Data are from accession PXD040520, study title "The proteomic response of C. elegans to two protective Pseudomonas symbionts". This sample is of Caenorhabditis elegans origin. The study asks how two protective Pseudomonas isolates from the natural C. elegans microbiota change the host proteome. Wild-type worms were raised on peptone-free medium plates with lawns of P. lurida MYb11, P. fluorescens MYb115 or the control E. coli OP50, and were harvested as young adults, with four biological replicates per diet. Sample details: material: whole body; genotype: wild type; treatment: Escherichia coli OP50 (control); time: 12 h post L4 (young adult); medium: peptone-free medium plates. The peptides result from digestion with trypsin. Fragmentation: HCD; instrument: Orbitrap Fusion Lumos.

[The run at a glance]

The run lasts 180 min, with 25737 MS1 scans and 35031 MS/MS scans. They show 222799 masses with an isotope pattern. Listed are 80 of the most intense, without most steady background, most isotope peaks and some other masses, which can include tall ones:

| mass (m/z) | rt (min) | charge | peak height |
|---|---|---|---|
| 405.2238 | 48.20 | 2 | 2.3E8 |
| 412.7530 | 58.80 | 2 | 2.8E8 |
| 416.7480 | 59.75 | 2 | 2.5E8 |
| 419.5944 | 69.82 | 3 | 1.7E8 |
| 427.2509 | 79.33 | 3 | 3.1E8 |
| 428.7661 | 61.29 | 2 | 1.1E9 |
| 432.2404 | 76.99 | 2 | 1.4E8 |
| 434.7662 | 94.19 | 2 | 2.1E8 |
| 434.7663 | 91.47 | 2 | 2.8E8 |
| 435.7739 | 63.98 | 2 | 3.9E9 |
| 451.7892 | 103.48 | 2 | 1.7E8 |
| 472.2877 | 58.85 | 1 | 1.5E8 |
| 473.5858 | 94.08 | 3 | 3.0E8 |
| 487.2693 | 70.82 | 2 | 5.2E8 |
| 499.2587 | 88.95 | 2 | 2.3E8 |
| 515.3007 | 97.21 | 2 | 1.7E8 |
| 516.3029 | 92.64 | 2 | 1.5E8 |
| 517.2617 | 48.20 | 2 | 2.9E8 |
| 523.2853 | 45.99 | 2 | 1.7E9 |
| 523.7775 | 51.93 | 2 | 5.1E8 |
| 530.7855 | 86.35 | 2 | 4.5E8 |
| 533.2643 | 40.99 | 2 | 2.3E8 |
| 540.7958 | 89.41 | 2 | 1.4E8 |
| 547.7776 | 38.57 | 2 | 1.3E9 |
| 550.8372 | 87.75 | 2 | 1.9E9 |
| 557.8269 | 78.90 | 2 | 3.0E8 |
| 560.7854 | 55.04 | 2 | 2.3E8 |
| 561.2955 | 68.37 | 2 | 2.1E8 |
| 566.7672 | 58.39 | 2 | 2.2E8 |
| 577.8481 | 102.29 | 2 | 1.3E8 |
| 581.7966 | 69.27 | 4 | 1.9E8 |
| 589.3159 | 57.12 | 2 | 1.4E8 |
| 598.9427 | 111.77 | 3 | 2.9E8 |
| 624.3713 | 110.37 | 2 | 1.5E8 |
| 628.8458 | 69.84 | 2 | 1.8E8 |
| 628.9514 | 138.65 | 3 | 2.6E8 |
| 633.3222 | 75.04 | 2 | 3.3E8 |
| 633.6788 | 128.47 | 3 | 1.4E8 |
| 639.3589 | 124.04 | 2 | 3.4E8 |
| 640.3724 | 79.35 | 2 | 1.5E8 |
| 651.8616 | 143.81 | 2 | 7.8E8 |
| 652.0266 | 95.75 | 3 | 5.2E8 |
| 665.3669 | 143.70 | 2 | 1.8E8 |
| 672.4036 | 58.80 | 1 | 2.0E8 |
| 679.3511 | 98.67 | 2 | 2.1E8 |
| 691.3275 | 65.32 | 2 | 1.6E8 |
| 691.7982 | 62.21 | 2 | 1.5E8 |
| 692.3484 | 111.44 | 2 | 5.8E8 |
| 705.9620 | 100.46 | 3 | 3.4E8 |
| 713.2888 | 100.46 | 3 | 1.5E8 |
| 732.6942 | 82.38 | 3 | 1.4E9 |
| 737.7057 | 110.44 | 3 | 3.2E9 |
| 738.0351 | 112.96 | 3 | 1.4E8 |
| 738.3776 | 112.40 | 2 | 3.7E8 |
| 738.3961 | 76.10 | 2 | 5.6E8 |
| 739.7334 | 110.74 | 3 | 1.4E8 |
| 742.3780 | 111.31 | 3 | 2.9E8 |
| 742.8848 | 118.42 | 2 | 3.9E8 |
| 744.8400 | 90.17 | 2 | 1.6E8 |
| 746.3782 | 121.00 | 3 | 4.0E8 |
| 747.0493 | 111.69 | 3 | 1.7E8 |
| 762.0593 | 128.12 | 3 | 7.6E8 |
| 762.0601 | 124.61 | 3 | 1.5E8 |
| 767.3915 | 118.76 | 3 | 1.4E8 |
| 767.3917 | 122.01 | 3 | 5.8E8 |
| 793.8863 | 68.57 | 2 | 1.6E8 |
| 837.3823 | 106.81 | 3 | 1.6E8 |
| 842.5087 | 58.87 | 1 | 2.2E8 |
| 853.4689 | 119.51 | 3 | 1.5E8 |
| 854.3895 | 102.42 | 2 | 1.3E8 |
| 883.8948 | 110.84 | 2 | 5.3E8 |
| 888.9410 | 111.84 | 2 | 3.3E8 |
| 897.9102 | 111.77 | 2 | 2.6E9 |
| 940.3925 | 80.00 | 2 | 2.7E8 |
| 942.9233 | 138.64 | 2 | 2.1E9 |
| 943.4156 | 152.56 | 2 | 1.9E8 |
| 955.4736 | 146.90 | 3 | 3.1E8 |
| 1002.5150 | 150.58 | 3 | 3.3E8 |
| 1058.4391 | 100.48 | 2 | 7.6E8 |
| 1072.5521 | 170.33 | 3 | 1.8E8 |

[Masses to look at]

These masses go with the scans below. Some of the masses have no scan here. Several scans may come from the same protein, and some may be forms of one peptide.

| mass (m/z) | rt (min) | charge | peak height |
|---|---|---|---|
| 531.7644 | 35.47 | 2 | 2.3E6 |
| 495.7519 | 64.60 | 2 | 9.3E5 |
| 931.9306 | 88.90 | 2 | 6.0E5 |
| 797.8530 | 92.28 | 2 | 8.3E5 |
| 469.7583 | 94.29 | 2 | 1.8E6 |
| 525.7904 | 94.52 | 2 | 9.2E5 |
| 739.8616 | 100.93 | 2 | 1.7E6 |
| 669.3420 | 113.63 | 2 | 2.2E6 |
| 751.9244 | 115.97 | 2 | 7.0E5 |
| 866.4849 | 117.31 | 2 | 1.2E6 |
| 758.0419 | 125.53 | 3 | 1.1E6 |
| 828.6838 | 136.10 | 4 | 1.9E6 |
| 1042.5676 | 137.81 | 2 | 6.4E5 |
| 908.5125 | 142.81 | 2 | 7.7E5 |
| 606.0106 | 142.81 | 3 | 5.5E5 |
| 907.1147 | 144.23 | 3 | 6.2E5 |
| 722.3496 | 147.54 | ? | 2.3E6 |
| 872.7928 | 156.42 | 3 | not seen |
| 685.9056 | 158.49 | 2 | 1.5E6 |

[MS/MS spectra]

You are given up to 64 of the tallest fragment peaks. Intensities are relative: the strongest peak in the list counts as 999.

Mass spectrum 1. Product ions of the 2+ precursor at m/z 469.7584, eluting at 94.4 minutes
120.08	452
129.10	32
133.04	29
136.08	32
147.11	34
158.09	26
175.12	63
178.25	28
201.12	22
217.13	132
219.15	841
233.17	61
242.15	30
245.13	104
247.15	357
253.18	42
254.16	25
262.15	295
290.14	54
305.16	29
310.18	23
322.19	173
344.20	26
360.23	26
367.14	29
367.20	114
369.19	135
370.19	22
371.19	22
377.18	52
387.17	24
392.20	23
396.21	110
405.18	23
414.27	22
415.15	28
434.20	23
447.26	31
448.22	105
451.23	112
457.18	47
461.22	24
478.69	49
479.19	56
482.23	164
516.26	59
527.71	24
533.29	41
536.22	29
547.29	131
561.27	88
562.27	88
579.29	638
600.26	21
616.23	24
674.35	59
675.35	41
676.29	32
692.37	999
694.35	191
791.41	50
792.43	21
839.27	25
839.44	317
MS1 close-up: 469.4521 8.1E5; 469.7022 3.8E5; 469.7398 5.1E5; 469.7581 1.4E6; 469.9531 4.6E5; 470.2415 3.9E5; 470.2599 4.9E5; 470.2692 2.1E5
Sequence: VFLQEFR (prob. 0.99)
Source protein: Probable actin-related protein 2/3 complex subunit 2 (arx-4, Q8WTM6)
Interpreted peaks:
120.08: immonium F
158.09: y1-NH3
175.12: y1
219.15: a2
242.15: internal LQ
247.15: b2
290.14: y4(2+)
305.16: y2-NH3
322.19: y2
360.23: b3
371.19: internal LQE
387.17: internal QEF-H2O
405.18: internal QEF
434.20: y3-NH3
451.23: y3
561.27: y4-H2O
562.27: y4-NH3
579.29: y4
674.35: y5-H2O
675.35: y5-NH3
692.37: y5
839.44: y6

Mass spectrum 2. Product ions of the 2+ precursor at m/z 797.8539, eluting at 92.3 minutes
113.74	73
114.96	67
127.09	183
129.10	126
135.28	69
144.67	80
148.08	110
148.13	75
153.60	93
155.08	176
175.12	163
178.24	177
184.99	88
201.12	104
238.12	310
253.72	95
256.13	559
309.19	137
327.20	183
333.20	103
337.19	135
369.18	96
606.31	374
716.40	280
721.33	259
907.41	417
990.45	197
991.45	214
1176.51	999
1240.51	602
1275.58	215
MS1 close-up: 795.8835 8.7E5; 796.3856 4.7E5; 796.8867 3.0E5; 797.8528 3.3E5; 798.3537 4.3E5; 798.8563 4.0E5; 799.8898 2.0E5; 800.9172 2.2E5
Sequence: GPTVGEM[Oxidation]WDC[Carbamidomethyl]ASLR (prob. 0.99)
Source protein: Domain of unknown function DB domain-containing protein (dao-2, Q86LS4)
Interpreted peaks:
127.09: a2
155.08: b2
175.12: y1
201.12: internal TV
238.12: b3-H2O
256.13: b3
337.19: b4-H2O
606.31: y5
721.33: y6
907.41: y7
990.45: y8-CH4SO
991.45: y8-CH4SO M+1
1176.51: y10-CH4SO
1240.51: y10
1275.58: y11-CH4SO

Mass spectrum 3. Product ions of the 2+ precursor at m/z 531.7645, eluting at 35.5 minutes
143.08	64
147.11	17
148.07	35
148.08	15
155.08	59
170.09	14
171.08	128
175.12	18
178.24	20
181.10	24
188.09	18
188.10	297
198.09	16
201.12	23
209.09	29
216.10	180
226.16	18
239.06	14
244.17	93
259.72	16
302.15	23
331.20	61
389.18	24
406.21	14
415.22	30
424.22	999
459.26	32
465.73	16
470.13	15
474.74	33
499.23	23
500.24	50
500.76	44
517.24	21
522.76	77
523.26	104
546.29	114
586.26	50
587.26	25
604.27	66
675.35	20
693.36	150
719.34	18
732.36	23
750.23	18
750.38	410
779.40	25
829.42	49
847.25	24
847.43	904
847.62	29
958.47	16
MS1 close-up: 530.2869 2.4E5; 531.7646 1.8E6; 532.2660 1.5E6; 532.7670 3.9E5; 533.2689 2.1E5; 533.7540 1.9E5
Sequence: NTPGFSQSPK (prob. 0.99)
Source protein: Isovaleryl-CoA dehydrogenase, mitochondrial (ivd-1, G5EEH6)
Interpreted peaks:
147.11: y1
155.08: internal PG
188.10: a2
198.09: b2-H2O
216.10: b2
226.16: y2-H2O
244.17: y2
302.15: internal PGF
331.20: y3
389.18: internal PGFS
415.22: y8-H2O(2+)
424.22: y8(2+)
459.26: y4
465.73: y9-H2O(2+)
474.74: y9(2+)
499.23: b5-H2O
517.24: b5
522.76: precursor-H2O(2+)
546.29: y5
586.26: b6-H2O
604.27: b6
675.35: y6-H2O
693.36: y6
750.38: y7
829.42: y8-H2O
847.43: y8

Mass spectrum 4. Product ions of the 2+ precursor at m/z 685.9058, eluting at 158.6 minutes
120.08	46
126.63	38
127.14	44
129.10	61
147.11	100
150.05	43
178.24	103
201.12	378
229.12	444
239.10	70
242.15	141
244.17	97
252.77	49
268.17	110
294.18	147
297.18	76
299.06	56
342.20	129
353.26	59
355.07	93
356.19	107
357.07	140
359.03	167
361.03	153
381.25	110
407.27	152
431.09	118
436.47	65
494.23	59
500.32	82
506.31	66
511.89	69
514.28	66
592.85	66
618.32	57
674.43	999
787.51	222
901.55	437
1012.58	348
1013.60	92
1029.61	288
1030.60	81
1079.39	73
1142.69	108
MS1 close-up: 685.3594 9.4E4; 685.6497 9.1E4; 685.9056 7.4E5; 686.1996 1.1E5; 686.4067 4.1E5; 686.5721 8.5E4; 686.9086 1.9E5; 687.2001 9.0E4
Sequence: DLIQNLPGLLFK (prob. 0.99)
Source protein: Serine carboxypeptidase ctsa-3.1 (ctsa-3.1, P52716)
Interpreted peaks:
120.08: immonium F
129.10: y1-H2O
147.11: y1
201.12: a2
229.12: b2
242.15: internal IQ
268.17: internal LPG
294.18: y2
342.20: b3
356.19: internal IQN
381.25: internal LPGL
407.27: y3
674.43: y6
787.51: y7
901.55: y8
1012.58: y9-NH3
1029.61: y9
1142.69: y10

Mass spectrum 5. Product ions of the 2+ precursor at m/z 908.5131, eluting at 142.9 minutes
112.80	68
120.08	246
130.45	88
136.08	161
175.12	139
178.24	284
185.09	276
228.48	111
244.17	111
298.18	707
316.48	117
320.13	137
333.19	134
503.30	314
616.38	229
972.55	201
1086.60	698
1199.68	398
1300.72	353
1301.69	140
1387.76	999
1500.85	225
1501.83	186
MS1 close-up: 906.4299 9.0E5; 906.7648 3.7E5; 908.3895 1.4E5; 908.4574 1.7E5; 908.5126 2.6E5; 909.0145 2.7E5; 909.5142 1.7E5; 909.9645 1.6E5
Sequence: TTLISTLNENILGLSAR (prob. 0.99)
Source protein: Vacuolar H ATPase (vha-20, Q9XTY9)
Interpreted peaks:
175.12: y1
185.09: b2-H2O
298.18: b3-H2O
333.19: y3
503.30: y5
616.38: y6
972.55: y9
1086.60: y10
1199.68: y11
1300.72: y12
1387.76: y13
1500.85: y14

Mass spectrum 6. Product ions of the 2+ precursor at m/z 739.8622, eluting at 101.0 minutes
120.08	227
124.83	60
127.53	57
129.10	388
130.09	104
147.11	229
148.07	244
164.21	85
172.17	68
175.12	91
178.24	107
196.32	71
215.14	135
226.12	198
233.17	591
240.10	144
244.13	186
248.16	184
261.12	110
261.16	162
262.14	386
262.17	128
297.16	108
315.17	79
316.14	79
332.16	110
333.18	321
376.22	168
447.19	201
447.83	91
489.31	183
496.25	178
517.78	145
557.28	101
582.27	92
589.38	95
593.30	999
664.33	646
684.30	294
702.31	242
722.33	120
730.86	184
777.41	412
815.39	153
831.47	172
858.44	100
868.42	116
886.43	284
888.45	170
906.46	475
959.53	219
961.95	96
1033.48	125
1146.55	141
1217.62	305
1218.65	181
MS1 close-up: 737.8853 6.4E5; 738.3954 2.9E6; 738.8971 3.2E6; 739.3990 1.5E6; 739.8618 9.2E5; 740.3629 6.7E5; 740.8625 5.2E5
Sequence: [Gln->pyro-Glu]-QFADKELAPYADK (prob. 0.99)
Source protein: Isovaleryl-CoA dehydrogenase, mitochondrial (ivd-1, G5EEH6)
Interpreted peaks:
120.08: immonium F
129.10: y1-H2O
130.09: y1-NH3
147.11: y1
244.13: y2-H2O
261.12: internal PY
262.14: y2
315.17: y3-H2O
332.16: internal APY
333.18: y3
447.19: internal PYAD
496.25: y4
517.78: y9(2+)
593.30: y5
664.33: y6
684.30: b6-H2O
702.31: b6
730.86: precursor-H2O(2+)
777.41: y7
815.39: b7
858.44: a8
868.42: b8-H2O
886.43: b8
888.45: y8-H2O
906.46: y8
1146.55: b10

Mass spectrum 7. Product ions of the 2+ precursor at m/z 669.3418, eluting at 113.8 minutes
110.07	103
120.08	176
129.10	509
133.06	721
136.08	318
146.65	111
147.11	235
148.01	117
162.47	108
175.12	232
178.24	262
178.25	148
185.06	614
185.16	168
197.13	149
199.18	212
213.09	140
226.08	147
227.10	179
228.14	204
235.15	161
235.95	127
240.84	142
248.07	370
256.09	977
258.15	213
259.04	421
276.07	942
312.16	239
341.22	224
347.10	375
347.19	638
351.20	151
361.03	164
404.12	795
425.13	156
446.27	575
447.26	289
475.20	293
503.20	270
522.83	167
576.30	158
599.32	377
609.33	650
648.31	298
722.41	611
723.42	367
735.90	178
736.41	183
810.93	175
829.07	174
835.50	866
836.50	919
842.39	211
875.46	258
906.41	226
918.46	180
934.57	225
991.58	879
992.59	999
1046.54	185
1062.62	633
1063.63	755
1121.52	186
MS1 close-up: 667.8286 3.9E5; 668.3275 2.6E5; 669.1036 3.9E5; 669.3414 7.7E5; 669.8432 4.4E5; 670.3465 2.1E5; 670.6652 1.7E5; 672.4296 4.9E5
Sequence: DC[Carbamidomethyl]AGVILYVAEK (prob. 0.99)
Source protein: Isovaleryl-CoA dehydrogenase, mitochondrial (ivd-1, G5EEH6)
Interpreted peaks:
129.10: y1-H2O
136.08: immonium Y
147.11: y1
228.14: internal AGV
248.07: a2
258.15: y2-H2O
276.07: b2
341.22: internal AGVI
347.10: b3
347.19: y3
404.12: b4
446.27: y4
447.26: internal LYVA
475.20: a5
503.20: b5
609.33: y5
722.41: y6
835.50: y7
836.50: y7 M+1
934.57: y8
991.58: y9
992.59: y9 M+1
1062.62: y10
1063.63: y10 M+1

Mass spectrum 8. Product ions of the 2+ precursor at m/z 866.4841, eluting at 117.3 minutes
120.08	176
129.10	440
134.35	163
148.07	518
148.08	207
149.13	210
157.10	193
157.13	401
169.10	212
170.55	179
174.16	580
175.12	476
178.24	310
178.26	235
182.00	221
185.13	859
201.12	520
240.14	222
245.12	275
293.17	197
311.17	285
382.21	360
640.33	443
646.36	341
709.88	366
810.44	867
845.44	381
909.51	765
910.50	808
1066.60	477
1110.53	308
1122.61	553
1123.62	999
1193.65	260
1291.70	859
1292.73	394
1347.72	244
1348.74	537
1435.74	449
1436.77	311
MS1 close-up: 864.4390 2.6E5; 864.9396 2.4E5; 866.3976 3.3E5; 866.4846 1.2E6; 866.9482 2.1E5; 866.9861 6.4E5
Sequence: AILSGPAGGVVGIASTAYK (prob. 0.90)
Source protein: 5-oxoprolinase (CELE_Y38F2AR.12, A0A9S2)
Interpreted peaks:
129.10: y1-H2O
157.13: a2
185.13: b2
382.21: internal PAGGV
640.33: y6
810.44: y8
909.51: y9
910.50: y9 M+1
1122.61: y12
1193.65: y13
1347.72: y15

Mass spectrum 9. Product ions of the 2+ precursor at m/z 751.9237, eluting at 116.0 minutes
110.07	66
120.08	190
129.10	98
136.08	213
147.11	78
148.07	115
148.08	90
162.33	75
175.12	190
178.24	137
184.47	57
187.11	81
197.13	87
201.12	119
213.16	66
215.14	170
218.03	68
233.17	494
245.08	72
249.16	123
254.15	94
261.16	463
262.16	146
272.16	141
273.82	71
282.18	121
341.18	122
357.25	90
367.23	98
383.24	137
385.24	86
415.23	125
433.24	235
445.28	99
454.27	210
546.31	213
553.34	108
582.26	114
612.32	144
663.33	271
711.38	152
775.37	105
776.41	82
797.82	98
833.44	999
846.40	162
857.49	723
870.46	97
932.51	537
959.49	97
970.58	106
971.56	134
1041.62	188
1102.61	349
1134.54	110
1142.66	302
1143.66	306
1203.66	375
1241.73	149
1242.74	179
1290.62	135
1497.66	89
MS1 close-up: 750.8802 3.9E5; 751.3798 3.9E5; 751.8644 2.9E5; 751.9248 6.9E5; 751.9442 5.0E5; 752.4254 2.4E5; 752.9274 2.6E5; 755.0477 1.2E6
Sequence: VSITGLVGITESAQK (prob. 0.99)
Source protein: Vacuolar H ATPase (vha-20, Q9XTY9)
Interpreted peaks:
129.10: y1-H2O
147.11: y1
187.11: b2
254.15: internal ITG-H2O
272.16: internal ITG
282.18: b3-H2O
415.23: y4-H2O
433.24: y4
553.34: b6-H2O
663.33: y6
776.41: y7
833.44: y8
932.51: y9
1102.61: y11
1203.66: y12

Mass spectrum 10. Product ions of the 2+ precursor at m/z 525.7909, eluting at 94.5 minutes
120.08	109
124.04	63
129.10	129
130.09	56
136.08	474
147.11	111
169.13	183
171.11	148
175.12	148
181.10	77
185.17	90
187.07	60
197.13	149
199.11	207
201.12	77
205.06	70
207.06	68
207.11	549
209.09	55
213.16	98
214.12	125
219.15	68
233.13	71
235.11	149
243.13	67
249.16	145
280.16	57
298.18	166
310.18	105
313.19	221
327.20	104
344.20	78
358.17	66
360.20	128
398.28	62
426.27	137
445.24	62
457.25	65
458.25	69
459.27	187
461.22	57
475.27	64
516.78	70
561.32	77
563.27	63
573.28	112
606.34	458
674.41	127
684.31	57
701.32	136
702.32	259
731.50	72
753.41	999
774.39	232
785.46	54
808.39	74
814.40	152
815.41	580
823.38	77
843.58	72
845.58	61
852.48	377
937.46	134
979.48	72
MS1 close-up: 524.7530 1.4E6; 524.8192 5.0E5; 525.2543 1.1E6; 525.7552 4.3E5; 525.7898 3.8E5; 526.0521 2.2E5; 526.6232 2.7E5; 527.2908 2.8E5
Sequence: TPVFFVANR (prob. 0.99)
Source protein: 5-oxoprolinase (CELE_Y38F2AR.12, A0A9S2)
Interpreted peaks:
120.08: immonium F
171.11: a2
175.12: y1
181.10: b2-H2O
199.11: b2
280.16: b3-H2O
298.18: b3
344.20: internal PVF
360.20: y3
445.24: b4
459.27: y4
475.27: y8(2+)
606.34: y5
753.41: y6
852.48: y7

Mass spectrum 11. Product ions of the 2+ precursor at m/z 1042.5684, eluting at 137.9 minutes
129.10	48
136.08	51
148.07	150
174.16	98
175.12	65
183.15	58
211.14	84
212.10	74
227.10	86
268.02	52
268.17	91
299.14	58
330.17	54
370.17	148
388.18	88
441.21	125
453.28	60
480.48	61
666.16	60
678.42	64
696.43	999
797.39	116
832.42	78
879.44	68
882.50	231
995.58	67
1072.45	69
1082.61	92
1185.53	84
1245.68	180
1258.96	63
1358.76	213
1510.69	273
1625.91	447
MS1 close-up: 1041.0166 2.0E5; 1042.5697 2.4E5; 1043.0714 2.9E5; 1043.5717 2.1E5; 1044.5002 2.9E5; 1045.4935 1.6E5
Sequence: ASQTAPAVLYSLGEPPLELK (prob. 0.90)
Source protein: Probable actin-related protein 2/3 complex subunit 2 (arx-4, Q8WTM6)
Interpreted peaks:
129.10: y1-H2O
136.08: immonium Y
183.15: internal PL-CO
211.14: internal PL
227.10: internal EP
268.17: internal PAV
370.17: b4-H2O
388.18: b4
441.21: b5-H2O
678.42: y6-H2O
696.43: y6
882.50: y8
995.58: y9
1082.61: y10
1245.68: y11
1358.76: y12
1625.91: y15

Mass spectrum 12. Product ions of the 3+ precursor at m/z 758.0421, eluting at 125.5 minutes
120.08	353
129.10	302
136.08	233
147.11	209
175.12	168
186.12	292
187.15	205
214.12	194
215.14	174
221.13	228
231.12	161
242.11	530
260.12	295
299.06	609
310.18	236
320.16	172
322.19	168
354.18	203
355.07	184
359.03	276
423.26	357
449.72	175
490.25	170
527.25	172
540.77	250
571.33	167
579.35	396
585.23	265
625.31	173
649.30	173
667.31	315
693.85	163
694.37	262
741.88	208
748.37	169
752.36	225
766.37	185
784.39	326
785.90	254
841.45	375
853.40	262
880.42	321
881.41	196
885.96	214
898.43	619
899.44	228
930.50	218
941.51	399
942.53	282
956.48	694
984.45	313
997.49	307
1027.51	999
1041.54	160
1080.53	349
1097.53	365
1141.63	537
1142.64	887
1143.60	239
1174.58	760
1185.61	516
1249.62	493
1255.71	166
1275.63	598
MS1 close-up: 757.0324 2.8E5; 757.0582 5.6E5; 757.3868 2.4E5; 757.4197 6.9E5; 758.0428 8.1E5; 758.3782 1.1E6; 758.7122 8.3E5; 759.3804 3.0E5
Sequence: EGGKPESVNVTFADFDGVLYK (prob. 0.99)
Source protein: Probable actin-related protein 2/3 complex subunit 2 (arx-4, Q8WTM6)
Interpreted peaks:
120.08: immonium F
129.10: y1-H2O
136.08: immonium Y
147.11: y1
186.12: internal GK
214.12: internal VN
310.18: y2
320.16: internal TFA
354.18: b4-H2O
423.26: y3
449.72: b9(2+)
490.25: b10-H2O(2+)
527.25: internal PESVN
540.77: b11-H2O(2+)
579.35: y5
667.31: b7-H2O
694.37: y6
752.36: precursor-NH3(3+)
766.37: b8-H2O
784.39: b8
785.90: y14-NH3(2+)
841.45: y7
880.42: b9-H2O
881.41: b9-NH3
898.43: b9
956.48: y8
997.49: b10
1027.51: y9
1080.53: b11-H2O
1174.58: y10
1275.63: y11

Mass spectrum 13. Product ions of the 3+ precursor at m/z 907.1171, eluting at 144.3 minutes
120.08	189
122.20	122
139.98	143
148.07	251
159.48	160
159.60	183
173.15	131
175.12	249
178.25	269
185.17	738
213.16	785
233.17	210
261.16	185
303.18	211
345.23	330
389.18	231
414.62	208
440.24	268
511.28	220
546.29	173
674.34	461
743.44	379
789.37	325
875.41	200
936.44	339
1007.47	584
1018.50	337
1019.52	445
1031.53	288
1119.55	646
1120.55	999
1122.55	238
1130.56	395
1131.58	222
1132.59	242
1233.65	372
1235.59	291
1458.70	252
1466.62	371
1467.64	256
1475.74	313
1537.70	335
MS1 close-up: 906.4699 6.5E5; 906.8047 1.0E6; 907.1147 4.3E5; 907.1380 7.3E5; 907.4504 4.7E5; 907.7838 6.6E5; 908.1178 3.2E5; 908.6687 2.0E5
Sequence: LVLSGGPLGLM[Oxidation]QAAC[Carbamidomethyl]DIAFDYAHQR (prob. 0.99)
Source protein: Isovaleryl-CoA dehydrogenase, mitochondrial (ivd-1, G5EEH6)
Interpreted peaks:
120.08: immonium F
175.12: y1
185.17: a2
213.16: b2
303.18: y2
440.24: y3
511.28: y4
674.34: y5
789.37: y6
936.44: y7
1007.47: y8
1120.55: y9
1235.59: y10
1466.62: y12
1537.70: y13

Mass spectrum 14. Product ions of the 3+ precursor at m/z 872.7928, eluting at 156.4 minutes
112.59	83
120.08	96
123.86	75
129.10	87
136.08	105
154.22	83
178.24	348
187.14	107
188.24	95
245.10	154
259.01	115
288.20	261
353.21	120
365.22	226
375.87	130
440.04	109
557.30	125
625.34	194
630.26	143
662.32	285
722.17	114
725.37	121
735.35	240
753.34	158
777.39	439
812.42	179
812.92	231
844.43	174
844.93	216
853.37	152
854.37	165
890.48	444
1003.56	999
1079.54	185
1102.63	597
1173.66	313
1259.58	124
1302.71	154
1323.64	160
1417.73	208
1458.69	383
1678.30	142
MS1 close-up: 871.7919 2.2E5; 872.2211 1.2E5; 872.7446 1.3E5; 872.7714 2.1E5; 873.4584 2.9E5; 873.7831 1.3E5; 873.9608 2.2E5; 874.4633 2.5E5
Sequence: unassigned
Seems to contain ions of: GLGTDEAVLIEILC[Carbamidomethyl]SR, 2+, precursor 873.46. Ions: y6 777.39, y7 890.48, y8 1003.56, y9 1102.63, y10 1173.66, y11 1302.71, y12 1417.73

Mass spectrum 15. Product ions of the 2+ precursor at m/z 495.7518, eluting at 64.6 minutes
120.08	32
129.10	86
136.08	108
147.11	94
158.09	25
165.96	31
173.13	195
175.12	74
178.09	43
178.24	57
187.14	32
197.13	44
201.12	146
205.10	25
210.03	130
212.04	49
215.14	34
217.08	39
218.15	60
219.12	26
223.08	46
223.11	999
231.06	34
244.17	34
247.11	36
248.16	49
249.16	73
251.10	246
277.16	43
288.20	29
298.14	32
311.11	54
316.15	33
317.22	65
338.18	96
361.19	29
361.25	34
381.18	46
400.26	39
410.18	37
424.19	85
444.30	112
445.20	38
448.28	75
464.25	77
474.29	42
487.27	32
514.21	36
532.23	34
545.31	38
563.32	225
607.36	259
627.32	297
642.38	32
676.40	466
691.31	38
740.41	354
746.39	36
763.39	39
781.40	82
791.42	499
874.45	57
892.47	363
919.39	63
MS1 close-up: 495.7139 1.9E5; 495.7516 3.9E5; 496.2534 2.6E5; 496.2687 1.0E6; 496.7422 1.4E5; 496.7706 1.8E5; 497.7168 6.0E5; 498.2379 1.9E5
Sequence: SYLYM[Oxidation]VAK (prob. 0.99)
Source protein: Isovaleryl-CoA dehydrogenase, mitochondrial (ivd-1, G5EEH6)
Interpreted peaks:
129.10: y1-H2O
136.08: immonium Y
147.11: y1
201.12: y2-NH3
218.15: y2
223.11: a2
251.10: b2
317.22: y3
400.26: y4-CH4SO
410.18: internal YM[Oxidation]V
424.19: internal LYM[Oxidation]
464.25: y4
627.32: y5
676.40: y6-CH4SO
740.41: y6

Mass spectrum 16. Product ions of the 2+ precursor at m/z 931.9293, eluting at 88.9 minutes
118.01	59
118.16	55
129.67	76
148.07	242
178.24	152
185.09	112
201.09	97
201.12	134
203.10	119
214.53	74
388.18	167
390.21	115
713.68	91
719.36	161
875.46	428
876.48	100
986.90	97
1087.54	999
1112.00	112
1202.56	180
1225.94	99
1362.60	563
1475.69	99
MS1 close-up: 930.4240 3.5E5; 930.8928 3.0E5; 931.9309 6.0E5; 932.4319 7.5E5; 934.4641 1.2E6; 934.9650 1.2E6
Sequence: TTANIC[Carbamidomethyl]DPDGVLSEQSR (prob. 0.99)
Source protein: TPM domain-containing protein (CELE_F15B9.10, A5Z2T9)
Interpreted peaks:
185.09: b2-H2O
201.12: internal LS
203.10: b2
388.18: b4
390.21: y3
719.36: y6
875.46: y8
1087.54: y10
1202.56: y11
1362.60: y12
1475.69: y13

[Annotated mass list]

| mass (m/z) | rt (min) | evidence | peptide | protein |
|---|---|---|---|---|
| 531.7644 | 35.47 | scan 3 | NTPGFSQSPK | ivd-1 |
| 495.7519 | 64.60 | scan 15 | SYLYM[Oxidation]VAK | ivd-1 |
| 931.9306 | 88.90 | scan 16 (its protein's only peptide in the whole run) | TTANIC[Carbamidomethyl]DPDGVLSEQSR | TPM domain-containing protein (A5Z2T9) (rests on one peptide) |
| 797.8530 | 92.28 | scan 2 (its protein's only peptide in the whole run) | GPTVGEM[Oxidation]WDC[Carbamidomethyl]ASLR | dao-2 (rests on one peptide) |
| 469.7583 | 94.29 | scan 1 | VFLQEFR | arx-4 |
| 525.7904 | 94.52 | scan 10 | TPVFFVANR | 5-oxoprolinase (A0A9S2) |
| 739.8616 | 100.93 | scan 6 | [Gln->pyro-Glu]-QFADKELAPYADK | ivd-1 |
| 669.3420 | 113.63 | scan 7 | DC[Carbamidomethyl]AGVILYVAEK | ivd-1 |
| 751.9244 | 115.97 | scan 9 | VSITGLVGITESAQK | vha-20 |
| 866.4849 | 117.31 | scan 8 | AILSGPAGGVVGIASTAYK | 5-oxoprolinase (A0A9S2) |
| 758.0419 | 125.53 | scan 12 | EGGKPESVNVTFADFDGVLYK | arx-4 |
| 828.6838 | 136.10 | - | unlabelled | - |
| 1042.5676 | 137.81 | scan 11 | ASQTAPAVLYSLGEPPLELK | arx-4 |
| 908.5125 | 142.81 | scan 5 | TTLISTLNENILGLSAR | vha-20 |
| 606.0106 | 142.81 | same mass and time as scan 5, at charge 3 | TTLISTLNENILGLSAR | vha-20 |
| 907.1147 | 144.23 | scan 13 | LVLSGGPLGLM[Oxidation]QAAC[Carbamidomethyl]DIAFDYAHQR | ivd-1 |
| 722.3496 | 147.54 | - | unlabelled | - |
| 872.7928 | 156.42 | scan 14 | unlabelled | - |
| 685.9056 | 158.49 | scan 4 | DLIQNLPGLLFK | ctsa-3.1 |

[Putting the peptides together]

- Scans 1, 11 and 12: 3 peptides of Probable actin-related protein 2/3 complex subunit 2 (arx-4, Q8WTM6). These scans cover residues 24-44, 181-187 and 192-211 of its 301 residues.
- Scans 3, 6, 7, 13 and 15: 5 peptides of Isovaleryl-CoA dehydrogenase, mitochondrial (ivd-1, G5EEH6). These scans cover residues 52-64, 225-234, 280-304, 333-340 and 351-362 of its 419 residues.
- Scans 5 and 9: 2 peptides of Vacuolar H ATPase (vha-20, Q9XTY9). These scans cover residues 39-55 and 181-195 of its 324 residues.
- Scans 8 and 10: 2 peptides of 5-oxoprolinase (CELE_Y38F2AR.12, A0A9S2). These scans cover residues 285-303 and 844-852 of its 1257 residues.